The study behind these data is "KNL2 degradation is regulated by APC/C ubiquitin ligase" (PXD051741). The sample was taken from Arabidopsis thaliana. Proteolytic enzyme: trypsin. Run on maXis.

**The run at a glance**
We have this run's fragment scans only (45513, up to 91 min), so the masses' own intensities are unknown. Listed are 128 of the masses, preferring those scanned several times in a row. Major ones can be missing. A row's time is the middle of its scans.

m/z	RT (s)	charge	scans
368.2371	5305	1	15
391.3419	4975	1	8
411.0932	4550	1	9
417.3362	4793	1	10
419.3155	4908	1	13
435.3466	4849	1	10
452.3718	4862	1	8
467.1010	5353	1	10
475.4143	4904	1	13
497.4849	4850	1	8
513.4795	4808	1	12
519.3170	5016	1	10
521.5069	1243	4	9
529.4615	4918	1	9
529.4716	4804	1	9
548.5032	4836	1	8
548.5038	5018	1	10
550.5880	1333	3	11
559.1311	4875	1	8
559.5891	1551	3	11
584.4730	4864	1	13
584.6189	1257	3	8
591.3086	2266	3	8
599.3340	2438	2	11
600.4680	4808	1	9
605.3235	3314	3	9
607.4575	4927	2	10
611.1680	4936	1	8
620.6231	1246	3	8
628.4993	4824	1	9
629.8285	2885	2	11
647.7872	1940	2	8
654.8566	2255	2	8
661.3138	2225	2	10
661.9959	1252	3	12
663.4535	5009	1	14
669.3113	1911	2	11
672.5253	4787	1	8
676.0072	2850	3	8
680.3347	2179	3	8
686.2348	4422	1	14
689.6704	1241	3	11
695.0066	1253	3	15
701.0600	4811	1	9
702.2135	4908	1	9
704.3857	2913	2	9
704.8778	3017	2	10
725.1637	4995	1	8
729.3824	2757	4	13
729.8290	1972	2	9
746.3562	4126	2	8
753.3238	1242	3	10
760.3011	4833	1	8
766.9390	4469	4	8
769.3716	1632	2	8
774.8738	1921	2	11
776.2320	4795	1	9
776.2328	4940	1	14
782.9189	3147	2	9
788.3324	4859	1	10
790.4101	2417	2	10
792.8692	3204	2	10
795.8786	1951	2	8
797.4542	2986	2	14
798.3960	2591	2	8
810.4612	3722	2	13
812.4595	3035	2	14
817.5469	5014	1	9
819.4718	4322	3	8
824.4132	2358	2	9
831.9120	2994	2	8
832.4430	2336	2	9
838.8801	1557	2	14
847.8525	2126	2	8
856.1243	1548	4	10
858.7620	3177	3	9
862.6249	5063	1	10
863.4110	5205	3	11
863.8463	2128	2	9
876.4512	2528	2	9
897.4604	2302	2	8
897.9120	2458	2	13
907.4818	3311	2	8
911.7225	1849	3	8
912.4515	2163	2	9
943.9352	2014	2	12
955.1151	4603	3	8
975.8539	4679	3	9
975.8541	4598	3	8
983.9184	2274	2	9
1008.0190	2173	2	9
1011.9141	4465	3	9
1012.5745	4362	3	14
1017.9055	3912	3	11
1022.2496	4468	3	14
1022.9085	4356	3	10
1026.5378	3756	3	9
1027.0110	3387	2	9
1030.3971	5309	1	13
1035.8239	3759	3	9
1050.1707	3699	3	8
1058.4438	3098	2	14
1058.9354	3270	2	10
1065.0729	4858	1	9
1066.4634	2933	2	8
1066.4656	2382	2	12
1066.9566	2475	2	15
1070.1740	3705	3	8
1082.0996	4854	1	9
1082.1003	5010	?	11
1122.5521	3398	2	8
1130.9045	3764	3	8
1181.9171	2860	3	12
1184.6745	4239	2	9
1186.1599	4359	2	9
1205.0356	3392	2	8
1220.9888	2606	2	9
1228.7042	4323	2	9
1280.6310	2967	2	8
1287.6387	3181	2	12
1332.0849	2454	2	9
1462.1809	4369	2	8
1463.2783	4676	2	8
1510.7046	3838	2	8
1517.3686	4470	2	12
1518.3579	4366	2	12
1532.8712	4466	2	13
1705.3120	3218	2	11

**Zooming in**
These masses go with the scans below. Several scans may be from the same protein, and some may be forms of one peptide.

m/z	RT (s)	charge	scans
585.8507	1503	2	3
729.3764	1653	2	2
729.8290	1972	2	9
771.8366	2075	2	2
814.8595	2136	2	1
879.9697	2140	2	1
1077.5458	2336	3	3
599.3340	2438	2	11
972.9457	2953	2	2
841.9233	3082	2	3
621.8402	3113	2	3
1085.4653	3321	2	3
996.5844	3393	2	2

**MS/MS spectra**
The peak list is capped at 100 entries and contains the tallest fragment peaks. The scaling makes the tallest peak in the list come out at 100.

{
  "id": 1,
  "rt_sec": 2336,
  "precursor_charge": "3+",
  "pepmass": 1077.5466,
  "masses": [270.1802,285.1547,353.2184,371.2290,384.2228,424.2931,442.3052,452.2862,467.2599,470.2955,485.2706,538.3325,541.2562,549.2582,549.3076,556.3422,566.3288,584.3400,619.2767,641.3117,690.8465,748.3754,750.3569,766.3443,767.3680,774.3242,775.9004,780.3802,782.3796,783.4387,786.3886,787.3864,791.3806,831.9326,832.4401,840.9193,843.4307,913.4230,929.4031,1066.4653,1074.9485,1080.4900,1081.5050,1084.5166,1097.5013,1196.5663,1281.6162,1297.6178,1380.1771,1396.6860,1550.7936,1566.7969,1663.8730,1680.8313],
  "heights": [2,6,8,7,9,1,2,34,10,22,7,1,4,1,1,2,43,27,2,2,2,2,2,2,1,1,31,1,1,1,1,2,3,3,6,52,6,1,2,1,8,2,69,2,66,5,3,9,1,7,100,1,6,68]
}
Match: MREIAEAYLGSSIKNAVVTVPAYFNDSQR with an M+1 precursor
Probability correct: 0.90
From: Heat shock 70 kDa protein 18 (HSP70-18, Q9C7X7)
Peak annotations: 270.1802 [int. AVV] | 285.1547 [int. NAV] | 371.2290 [int. AVVT] | 384.2228 [int. NAVV] | 549.2582 [y9^2+] | 619.2767 [y5] | 748.3754 [y13^2+] | 766.3443 [y6] | 832.4401 [b15^2+] | 840.9193 [y15^2+] | 929.4031 [y7] | 1080.4900 [y9-17] | 1097.5013 [y9] | 1196.5663 [y10] | 1297.6178 [y11] | 1396.6860 [y12] | 1566.7969 [y14] | 1663.8730 [b15] | 1680.8313 [y15]

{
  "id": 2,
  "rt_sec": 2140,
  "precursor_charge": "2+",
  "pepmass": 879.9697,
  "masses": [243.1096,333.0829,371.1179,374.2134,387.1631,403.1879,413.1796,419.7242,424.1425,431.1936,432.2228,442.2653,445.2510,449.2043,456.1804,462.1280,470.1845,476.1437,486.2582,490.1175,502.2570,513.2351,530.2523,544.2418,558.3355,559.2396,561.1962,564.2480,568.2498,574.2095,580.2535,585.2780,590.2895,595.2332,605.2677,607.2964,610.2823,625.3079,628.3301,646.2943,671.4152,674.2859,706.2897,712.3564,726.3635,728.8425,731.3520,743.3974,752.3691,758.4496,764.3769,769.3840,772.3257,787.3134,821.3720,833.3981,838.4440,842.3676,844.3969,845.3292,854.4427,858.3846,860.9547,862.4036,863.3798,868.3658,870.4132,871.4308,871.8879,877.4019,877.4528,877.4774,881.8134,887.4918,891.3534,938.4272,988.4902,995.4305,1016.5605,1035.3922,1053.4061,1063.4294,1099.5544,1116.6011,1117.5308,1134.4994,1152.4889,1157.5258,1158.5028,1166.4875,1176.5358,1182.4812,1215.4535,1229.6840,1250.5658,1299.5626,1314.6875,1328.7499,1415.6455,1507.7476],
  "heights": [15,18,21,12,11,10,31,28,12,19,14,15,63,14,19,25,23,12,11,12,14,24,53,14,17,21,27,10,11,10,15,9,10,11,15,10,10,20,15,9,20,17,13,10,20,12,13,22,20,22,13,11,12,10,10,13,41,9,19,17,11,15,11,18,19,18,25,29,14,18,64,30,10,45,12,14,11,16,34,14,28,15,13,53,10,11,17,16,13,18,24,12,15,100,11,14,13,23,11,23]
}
Match: SNTQVITQESLLAAQR
Probability correct: 0.99
From: Probable E3 ubiquitin-protein ligase ARI1 (ARI1, Q949V6)
Peak annotations: 374.2134 [y3] | 413.1796 [b4-18] | 442.2653 [int. TQVI] | 445.2510 [y4] | 502.2570 [a5] | 530.2523 [b5] | 558.3355 [y5] | 671.4152 [y6] | 758.4496 [y7] | 854.4427 [b8-18] | 887.4918 [y8] | 1116.6011 [y10] | 1229.6840 [y11] | 1314.6875 [b12] | 1328.7499 [y12]

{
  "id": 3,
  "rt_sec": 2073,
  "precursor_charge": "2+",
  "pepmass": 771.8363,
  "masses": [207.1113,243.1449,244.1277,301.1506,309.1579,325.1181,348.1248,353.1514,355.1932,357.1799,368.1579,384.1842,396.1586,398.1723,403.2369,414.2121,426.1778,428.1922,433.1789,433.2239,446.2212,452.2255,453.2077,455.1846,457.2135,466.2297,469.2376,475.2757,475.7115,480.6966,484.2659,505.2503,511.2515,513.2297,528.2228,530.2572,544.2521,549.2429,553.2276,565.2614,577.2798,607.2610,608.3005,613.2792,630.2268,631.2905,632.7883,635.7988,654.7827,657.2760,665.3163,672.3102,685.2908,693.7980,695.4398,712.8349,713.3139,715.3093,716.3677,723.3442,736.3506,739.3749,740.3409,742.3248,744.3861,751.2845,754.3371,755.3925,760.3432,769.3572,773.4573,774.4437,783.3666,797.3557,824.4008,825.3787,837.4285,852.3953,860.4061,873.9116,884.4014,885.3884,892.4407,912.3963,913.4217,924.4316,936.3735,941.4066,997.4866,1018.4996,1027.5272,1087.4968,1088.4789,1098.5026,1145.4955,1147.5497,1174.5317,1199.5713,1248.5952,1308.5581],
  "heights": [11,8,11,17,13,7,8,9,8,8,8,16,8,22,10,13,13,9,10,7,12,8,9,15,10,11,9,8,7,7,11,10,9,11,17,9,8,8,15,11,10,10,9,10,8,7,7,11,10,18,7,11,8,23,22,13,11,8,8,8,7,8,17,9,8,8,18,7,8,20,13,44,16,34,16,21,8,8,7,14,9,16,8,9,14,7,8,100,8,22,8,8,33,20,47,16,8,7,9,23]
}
Match: SFYGFGSGSNSYNR
Probability correct: 0.99
From: YTH domain-containing family protein (At3g13060, A0A384LL64)
Peak annotations: 207.1113 [a2] | 368.1579 [int. FYG] | 398.1723 [b3] | 452.2255 [y3] | 654.7827 [y12^2+] | 740.3409 [y6] | 797.3557 [y7] | 941.4066 [y9] | 1088.4789 [y10] | 1145.4955 [y11] | 1308.5581 [y12]

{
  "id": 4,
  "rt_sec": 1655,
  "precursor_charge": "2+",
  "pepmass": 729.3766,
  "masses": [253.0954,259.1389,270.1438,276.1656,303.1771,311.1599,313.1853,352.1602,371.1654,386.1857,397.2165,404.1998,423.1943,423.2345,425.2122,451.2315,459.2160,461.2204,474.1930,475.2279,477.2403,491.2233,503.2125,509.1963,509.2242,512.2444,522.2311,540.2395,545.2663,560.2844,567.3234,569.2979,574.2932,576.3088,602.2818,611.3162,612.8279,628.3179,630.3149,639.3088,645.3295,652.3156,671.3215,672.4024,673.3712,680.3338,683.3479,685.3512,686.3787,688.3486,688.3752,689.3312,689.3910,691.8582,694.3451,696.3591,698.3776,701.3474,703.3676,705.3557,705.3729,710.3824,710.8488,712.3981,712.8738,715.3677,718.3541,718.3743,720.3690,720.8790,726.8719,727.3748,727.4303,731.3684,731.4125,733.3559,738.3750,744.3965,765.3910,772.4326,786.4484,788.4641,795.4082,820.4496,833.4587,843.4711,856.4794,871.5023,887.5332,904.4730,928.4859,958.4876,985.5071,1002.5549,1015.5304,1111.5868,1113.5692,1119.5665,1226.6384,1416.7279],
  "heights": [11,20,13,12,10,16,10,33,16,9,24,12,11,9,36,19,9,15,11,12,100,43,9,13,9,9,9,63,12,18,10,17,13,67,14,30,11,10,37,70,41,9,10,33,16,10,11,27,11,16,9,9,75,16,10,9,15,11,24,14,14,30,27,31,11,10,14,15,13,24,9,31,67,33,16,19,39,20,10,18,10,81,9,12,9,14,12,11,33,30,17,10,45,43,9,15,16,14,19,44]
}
Match: SMVHDVVLVGGSTR with an M+1 precursor
Probability correct: 0.90
From: Heat shock 70 kDa protein 18 (HSP70-18, Q9C7X7)
Peak annotations: 259.1389 [y2-17] | 276.1656 [y2] | 352.1602 [int. VHD] | 451.2315 [int. VHDV] | 477.2403 [y5] | 576.3088 [y6] | 689.3910 [y7] | 720.3690 [prec-17^2+] | 788.4641 [y8] | 887.5332 [y9] | 1002.5549 [y10]

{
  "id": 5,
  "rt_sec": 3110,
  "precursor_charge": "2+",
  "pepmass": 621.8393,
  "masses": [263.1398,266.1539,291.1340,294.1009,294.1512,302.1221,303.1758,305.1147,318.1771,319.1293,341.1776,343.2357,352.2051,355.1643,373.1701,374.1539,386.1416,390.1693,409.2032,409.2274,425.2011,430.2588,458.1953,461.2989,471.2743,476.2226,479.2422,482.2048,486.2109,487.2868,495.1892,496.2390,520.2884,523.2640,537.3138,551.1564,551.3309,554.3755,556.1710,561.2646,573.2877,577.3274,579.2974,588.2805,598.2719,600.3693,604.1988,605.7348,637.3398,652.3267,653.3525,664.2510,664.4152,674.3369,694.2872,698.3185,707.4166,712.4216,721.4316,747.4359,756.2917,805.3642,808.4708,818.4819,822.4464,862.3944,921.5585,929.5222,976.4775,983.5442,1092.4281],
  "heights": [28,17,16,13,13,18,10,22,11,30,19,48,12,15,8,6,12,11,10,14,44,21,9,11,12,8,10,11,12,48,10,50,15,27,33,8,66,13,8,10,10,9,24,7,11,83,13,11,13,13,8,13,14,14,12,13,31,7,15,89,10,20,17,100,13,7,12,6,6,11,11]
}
Match: unassigned

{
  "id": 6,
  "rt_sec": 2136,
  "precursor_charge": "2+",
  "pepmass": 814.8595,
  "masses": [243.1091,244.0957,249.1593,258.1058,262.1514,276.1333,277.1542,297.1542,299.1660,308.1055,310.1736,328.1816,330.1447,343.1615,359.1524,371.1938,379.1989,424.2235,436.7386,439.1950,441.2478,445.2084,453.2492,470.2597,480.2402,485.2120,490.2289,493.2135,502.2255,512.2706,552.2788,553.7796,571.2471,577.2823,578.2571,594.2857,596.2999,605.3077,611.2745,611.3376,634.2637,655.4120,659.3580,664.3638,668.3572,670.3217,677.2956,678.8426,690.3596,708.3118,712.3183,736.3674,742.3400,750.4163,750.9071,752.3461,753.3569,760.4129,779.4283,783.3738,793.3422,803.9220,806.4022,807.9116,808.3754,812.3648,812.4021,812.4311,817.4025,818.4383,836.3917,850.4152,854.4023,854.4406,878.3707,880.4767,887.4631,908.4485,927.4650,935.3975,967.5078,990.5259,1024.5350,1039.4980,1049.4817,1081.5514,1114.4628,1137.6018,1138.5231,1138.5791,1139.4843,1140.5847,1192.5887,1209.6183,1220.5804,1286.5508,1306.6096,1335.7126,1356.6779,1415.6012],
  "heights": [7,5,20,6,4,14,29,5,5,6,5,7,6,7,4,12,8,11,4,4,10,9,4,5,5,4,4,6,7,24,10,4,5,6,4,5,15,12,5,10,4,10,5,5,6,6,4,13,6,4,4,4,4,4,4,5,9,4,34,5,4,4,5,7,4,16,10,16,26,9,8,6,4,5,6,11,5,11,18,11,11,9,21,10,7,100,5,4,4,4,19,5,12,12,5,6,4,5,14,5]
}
Match: VNEFGFGGEDETAEK
Probability correct: 0.90
From: Transmembrane CLPTM1 family protein (At5g23575, A0A5S9Y6K4)
Peak annotations: 343.1615 [b3] | 490.2289 [b4] | 577.2823 [y5] | 677.2956 [b6-17] | 708.3118 [y13^2+] | 878.3707 [y8] | 935.3975 [y9] | 1139.4843 [y11] | 1286.5508 [y12] | 1415.6012 [y13]

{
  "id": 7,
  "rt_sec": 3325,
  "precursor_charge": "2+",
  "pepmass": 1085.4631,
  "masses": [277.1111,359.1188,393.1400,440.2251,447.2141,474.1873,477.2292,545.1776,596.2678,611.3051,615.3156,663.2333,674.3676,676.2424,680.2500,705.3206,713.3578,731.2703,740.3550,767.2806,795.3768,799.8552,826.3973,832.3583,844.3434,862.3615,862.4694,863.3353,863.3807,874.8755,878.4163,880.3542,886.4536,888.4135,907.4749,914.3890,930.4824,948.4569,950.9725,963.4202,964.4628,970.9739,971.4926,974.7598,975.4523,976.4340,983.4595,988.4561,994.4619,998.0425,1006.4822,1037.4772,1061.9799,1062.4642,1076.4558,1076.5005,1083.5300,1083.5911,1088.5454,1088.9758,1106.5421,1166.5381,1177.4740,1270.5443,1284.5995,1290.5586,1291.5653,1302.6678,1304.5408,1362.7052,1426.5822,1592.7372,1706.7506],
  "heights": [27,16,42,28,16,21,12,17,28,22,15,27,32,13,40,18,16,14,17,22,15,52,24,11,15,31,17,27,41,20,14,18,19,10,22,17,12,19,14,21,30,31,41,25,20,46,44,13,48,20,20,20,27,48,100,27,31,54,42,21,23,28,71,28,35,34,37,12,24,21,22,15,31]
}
Match: NYDADTSILDDFGFYEER
Probability correct: 0.90
From: YTH domain-containing family protein (At3g13060, A0A384LL64)
Peak annotations: 393.1400 [b3] | 596.2678 [y4] | 680.2500 [b6] | 767.2806 [b7] | 862.3615 [b8-18] | 863.3353 [b8-17] | 1076.4558 [prec-18^2+] | 1177.4740 [y9] | 1290.5586 [y10] | 1291.5653 [y10 isotope] | 1706.7506 [y14]

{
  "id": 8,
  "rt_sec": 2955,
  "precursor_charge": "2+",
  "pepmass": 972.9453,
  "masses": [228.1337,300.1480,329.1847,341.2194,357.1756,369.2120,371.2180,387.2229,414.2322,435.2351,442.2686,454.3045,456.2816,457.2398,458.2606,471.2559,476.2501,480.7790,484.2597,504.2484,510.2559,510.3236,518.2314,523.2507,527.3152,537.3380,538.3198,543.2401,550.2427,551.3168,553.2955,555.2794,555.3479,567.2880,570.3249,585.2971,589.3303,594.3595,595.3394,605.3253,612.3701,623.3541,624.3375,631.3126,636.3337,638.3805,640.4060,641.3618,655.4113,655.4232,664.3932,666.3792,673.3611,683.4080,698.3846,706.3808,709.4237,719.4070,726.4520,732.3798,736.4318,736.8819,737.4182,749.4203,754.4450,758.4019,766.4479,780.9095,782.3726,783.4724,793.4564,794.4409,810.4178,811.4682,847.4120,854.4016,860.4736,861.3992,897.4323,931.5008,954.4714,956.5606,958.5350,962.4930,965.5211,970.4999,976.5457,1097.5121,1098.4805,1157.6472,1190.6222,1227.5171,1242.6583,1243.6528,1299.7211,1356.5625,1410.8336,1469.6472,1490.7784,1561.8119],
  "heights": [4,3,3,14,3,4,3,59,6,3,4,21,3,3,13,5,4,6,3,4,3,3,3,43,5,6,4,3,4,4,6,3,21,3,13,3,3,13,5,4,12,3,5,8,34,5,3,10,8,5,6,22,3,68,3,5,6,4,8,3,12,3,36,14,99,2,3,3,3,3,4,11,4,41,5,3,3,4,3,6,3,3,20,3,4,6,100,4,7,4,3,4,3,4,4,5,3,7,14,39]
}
Match: LSQFLEEPFDEFSNDK
Probability correct: 0.90
From: Probable E3 ubiquitin-protein ligase ARI1 (ARI1, Q949V6)
Peak annotations: 329.1847 [b3] | 476.2501 [b4] | 589.3303 [b5] | 847.4120 [b7] | 1098.4805 [y9] | 1227.5171 [y10] | 1356.5625 [y11] | 1469.6472 [y12]

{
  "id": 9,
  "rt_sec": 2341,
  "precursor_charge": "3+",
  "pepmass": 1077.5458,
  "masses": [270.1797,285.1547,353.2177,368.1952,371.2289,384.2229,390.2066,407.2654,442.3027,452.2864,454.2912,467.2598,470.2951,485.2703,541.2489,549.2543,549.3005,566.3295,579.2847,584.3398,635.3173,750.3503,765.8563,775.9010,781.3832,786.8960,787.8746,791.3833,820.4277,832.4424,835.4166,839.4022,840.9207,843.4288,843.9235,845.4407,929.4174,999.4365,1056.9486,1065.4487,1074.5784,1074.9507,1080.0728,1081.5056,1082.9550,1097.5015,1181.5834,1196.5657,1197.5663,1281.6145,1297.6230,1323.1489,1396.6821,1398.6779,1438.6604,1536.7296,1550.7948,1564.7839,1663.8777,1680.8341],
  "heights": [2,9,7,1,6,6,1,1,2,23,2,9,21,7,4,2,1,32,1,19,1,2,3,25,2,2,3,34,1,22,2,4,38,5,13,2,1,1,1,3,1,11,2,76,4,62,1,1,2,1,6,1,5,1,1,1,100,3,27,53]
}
Match: MREIAEAYLGSSIKNAVVTVPAYFNDSQR with an M+1 precursor
Probability correct: 0.85
From: Heat shock 70 kDa protein 18 (HSP70-18, Q9C7X7)
Peak annotations: 270.1797 [int. AVV] | 285.1547 [int. NAV] | 371.2289 [int. AVVT] | 384.2229 [int. NAVV] | 390.2066 [y3] | 549.2543 [y9^2+] | 832.4424 [b15^2+] | 840.9207 [y15^2+] | 929.4174 [y7] | 1097.5015 [y9] | 1196.5657 [y10] | 1197.5663 [y10 isotope] | 1297.6230 [y11] | 1396.6821 [y12] | 1663.8777 [b15] | 1680.8341 [y15]

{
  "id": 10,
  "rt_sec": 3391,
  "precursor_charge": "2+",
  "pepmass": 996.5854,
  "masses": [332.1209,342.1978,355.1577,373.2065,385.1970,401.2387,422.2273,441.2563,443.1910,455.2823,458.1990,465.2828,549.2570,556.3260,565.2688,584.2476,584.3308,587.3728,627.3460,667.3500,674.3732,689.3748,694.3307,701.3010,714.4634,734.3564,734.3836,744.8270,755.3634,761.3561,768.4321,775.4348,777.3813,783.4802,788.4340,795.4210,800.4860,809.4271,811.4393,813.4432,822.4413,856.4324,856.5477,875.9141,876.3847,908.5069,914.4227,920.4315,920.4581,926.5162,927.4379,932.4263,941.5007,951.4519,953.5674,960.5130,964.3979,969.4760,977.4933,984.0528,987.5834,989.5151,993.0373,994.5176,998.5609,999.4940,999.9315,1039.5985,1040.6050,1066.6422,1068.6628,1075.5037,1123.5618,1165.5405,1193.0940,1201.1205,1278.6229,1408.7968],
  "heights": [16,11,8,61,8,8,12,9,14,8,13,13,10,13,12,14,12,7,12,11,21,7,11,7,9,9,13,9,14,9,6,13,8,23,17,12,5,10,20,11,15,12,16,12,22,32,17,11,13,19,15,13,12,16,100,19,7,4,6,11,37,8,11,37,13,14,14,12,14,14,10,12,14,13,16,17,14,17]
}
Match: VLEELQTLLPASVIIPEK
Probability correct: 0.90
From: WD repeat-containing protein 26 homolog (WDR26, Q9FNN2)
Peak annotations: 342.1978 [b3] | 373.2065 [y3] | 584.3308 [b5] | 795.4210 [b7-18] | 813.4432 [b7] | 908.5069 [b8-18] | 926.5162 [b8] | 953.5674 [y9] | 987.5834 [prec-18^2+] | 1039.5985 [b9] | 1040.6050 [b9 isotope] | 1066.6422 [y10]

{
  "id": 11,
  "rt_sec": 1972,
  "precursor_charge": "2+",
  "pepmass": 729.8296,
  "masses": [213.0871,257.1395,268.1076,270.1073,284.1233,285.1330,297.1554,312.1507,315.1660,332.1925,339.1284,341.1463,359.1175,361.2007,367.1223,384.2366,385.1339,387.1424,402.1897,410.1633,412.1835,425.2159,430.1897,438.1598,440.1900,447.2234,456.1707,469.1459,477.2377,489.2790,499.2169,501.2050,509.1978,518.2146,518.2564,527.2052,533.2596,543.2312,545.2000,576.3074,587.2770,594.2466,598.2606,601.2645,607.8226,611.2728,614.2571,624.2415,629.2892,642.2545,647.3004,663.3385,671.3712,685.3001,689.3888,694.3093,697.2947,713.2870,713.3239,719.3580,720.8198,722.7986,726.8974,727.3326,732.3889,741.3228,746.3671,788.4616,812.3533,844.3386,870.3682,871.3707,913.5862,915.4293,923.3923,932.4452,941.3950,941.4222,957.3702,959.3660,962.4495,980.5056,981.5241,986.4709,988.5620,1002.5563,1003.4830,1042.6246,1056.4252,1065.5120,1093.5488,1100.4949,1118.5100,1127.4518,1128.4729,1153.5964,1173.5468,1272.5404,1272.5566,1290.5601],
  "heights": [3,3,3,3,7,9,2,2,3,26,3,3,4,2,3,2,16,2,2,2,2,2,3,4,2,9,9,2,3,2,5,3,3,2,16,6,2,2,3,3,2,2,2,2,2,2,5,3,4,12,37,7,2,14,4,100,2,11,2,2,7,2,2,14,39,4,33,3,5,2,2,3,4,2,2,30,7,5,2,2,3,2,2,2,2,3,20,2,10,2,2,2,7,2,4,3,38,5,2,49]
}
Match: not identified

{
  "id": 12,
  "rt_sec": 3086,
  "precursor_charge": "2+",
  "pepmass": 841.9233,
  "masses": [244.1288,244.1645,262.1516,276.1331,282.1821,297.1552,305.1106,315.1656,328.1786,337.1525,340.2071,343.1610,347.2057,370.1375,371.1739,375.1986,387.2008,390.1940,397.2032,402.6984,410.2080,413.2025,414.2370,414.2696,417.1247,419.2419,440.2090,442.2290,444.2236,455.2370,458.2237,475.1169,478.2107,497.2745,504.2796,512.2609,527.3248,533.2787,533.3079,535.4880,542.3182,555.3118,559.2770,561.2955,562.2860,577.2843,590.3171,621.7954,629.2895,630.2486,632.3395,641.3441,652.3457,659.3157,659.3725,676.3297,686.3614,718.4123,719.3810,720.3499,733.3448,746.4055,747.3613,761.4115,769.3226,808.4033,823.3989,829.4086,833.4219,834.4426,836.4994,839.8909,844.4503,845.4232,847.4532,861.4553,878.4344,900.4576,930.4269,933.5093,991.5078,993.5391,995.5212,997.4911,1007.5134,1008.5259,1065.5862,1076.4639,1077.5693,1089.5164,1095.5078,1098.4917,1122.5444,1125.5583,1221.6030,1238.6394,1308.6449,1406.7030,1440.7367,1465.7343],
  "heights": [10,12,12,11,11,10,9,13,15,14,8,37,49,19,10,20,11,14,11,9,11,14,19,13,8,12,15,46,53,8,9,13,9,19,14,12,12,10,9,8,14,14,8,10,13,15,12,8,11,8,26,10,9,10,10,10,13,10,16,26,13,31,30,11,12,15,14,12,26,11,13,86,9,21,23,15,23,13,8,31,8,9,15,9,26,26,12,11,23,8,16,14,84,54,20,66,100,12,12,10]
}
Match: AFGVSVDFIDQELSR
Probability correct: 0.99
From: 26S proteasome non-ATPase regulatory subunit 6 homolog (RPN7, Q93Y35)
Peak annotations: 244.1288 [int. GVS] | 262.1516 [y2] | 276.1331 [b3] | 347.2057 [a4] | 375.1986 [b4] | 444.2236 [b5-18] | 458.2237 [int. QELS] | 504.2796 [y4] | 533.3079 [a6] | 561.2955 [b6] | 632.3395 [y5] | 676.3297 [b7] | 747.3613 [y6] | 823.3989 [b8] | 833.4219 [prec-17^2+] | 1007.5134 [y8] | 1122.5444 [y9] | 1221.6030 [y10] | 1308.6449 [y11]

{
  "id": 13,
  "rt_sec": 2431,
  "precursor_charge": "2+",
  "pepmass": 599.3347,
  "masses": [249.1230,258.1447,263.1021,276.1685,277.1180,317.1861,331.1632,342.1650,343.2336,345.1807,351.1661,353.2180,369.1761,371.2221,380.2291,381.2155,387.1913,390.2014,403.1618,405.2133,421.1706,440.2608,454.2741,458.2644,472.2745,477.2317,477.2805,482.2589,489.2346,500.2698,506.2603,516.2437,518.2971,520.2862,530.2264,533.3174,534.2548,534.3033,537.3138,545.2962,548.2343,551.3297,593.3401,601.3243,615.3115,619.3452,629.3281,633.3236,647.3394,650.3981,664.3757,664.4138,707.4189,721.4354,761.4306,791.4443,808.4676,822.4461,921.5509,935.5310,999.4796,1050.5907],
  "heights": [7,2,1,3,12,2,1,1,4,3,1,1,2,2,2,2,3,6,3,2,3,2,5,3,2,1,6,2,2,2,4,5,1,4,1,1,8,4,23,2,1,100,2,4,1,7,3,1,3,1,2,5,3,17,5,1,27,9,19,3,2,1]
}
Match: FEIQLYKTR
Probability correct: 0.50
From: SNF1-related protein kinase catalytic subunit alpha KIN10 (KIN10, Q38997), if the peptide is right
Peak annotations: 249.1230 [a2] | 276.1685 [y2] | 277.1180 [b2] | 390.2014 [b3] | 405.2133 [int. QLY] | 518.2971 [int. IQLY] | 791.4443 [y6-17] | 808.4676 [y6] | 921.5509 [y7] | 1050.5907 [y8]

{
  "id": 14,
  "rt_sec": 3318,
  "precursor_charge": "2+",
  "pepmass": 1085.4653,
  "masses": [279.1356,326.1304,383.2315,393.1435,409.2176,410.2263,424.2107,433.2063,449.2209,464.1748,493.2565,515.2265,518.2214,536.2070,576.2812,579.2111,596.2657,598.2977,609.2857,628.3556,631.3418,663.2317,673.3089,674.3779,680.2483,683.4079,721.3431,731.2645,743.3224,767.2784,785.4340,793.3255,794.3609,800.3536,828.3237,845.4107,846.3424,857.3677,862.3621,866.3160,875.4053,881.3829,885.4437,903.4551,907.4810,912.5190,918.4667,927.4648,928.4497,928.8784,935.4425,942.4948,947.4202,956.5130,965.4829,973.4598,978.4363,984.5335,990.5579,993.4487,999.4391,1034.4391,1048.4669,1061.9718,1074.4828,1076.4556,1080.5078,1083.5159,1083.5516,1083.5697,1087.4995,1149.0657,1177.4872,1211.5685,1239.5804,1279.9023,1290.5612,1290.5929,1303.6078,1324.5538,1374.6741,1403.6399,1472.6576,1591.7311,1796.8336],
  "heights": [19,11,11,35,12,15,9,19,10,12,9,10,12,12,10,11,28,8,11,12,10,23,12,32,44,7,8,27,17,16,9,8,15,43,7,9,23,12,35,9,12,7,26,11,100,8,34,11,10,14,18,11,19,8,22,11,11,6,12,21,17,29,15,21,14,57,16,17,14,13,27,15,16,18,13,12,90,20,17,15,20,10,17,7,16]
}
The same precursor as scan 7 and at about the same time. Recurring here: that scan's b3, b6, b7, y4, y9 and y10.
Match: NYDADTSILDDFGFYEER
Probability correct: 0.99
From: YTH domain-containing family protein (At3g13060, A0A384LL64)
Peak annotations: 393.1435 [b3] | 433.2063 [y3] | 464.1748 [b4] | 515.2265 [int. FGFY] | 579.2111 [b5] | 596.2657 [y4] | 663.2317 [b6-17] | 680.2483 [b6] | 743.3224 [y5] | 767.2784 [b7] | 800.3536 [y6] | 862.3621 [b8-18] | 947.4202 [y7] | 993.4487 [b9] | 1076.4556 [prec-18^2+] | 1177.4872 [y9] | 1290.5612 [y10] | 1403.6399 [y11] | 1472.6576 [y12-18] | 1591.7311 [y13]

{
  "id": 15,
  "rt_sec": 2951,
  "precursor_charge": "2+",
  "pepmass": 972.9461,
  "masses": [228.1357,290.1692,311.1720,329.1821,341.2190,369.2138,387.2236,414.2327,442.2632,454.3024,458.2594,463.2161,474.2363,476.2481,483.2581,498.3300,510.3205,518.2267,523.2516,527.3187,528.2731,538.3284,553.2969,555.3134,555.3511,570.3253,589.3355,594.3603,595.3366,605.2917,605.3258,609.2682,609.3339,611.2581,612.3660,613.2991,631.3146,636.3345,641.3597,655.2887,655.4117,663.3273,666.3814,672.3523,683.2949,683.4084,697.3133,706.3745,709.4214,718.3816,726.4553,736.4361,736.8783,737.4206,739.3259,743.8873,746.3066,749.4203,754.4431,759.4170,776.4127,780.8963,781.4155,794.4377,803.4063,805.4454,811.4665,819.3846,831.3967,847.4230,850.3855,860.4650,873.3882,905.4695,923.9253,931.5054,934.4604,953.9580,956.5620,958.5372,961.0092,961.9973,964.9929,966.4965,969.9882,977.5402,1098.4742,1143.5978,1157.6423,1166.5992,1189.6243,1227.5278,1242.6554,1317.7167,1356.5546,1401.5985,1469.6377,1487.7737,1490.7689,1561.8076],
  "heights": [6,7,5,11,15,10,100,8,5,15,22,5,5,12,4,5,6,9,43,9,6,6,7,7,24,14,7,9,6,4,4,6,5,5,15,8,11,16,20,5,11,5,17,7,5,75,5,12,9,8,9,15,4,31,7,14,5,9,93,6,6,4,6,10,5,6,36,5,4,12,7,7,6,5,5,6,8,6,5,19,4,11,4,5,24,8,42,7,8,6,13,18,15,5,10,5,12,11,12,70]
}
Same precursor as scan 8 and at about the same time. Recurring here: scan 8's b3, b4, b5, b7, y9, y10, y11 and y12.
Match: LSQFLEEPFDEFSNDK
Probability correct: 0.90
From: Probable E3 ubiquitin-protein ligase ARI1 (ARI1, Q949V6)
Peak annotations: 311.1720 [b3-18] | 329.1821 [b3] | 463.2161 [y4] | 476.2481 [b4] | 589.3355 [b5] | 718.3816 [b6] | 739.3259 [y6] | 847.4230 [b7] | 1098.4742 [y9] | 1227.5278 [y10] | 1356.5546 [y11] | 1469.6377 [y12]

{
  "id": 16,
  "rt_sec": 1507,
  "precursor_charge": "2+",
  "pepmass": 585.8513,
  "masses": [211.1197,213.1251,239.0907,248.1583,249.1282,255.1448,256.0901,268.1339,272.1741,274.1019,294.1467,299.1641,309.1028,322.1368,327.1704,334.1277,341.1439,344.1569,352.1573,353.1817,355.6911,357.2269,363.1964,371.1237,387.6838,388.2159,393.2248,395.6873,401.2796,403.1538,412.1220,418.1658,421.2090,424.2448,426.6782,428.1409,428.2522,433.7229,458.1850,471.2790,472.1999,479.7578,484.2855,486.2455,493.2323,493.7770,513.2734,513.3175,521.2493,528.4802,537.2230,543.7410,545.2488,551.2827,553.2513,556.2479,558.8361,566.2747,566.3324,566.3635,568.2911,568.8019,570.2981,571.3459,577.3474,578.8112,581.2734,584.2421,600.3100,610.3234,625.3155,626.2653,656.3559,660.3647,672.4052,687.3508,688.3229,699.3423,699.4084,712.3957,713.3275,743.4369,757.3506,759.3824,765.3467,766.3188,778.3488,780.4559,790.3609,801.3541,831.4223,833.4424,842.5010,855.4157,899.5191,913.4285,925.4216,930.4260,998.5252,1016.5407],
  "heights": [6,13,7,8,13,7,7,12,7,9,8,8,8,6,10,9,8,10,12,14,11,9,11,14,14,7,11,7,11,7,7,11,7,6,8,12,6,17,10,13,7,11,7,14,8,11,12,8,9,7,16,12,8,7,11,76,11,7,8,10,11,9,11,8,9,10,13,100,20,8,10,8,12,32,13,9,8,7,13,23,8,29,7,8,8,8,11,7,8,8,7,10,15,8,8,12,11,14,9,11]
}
Match: RSLAASLSPLR
Probability correct: 0.55
From: SNRNP25 ubiquitin-like domain-containing protein (AXX17_At4g37020, A0A178V373), if the peptide is right
Peak annotations: 357.2269 [b3] | 577.3474 [prec-17^2+] | 672.4052 [y6] | 699.4084 [b7] | 743.4369 [y7]

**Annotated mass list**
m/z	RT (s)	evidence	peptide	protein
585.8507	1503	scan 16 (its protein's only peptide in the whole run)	RSLAASLSPLR (uncertain)	SNRNP25 ubiquitin-like domain-containing protein (A0A178V373), if the peptide is right (rests on one peptide)
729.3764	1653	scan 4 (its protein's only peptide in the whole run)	SMVHDVVLVGGSTR with an M+1 precursor	HSP70-18 (rests on one peptide)
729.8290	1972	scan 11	unassigned	-
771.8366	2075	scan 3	SFYGFGSGSNSYNR	YTH domain-containing family protein (A0A384LL64)
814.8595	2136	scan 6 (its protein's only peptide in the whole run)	VNEFGFGGEDETAEK	Transmembrane CLPTM1 family protein (A0A5S9Y6K4) (rests on one peptide)
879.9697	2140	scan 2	SNTQVITQESLLAAQR	ARI1
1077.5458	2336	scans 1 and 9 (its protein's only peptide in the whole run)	MREIAEAYLGSSIKNAVVTVPAYFNDSQR with an M+1 precursor	HSP70-18 (rests on one peptide)
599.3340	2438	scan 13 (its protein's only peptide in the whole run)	FEIQLYKTR (uncertain)	KIN10, if the peptide is right (rests on one peptide)
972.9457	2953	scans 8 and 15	LSQFLEEPFDEFSNDK	ARI1
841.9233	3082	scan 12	AFGVSVDFIDQELSR	RPN7
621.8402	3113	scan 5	unassigned	-
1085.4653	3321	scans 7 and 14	NYDADTSILDDFGFYEER	YTH domain-containing family protein (A0A384LL64)
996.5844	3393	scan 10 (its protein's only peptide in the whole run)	VLEELQTLLPASVIIPEK	WDR26 (rests on one peptide)

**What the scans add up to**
- Scans 1, 4 and 9: 2 peptides of Heat shock 70 kDa protein 18 (HSP70-18, Q9C7X7). These scans cover residues 131-159 and 335-348 of its 617 residues.
- Scans 2, 8 and 15: 2 peptides of Probable E3 ubiquitin-protein ligase ARI1 (ARI1, Q949V6). These scans cover residues 39-54 and 454-469 of its 597 residues.
- Scans 3, 7 and 14: 2 peptides of YTH domain-containing family protein (At3g13060, A0A384LL64). These scans cover residues 276-289 and 537-554 of its 634 residues.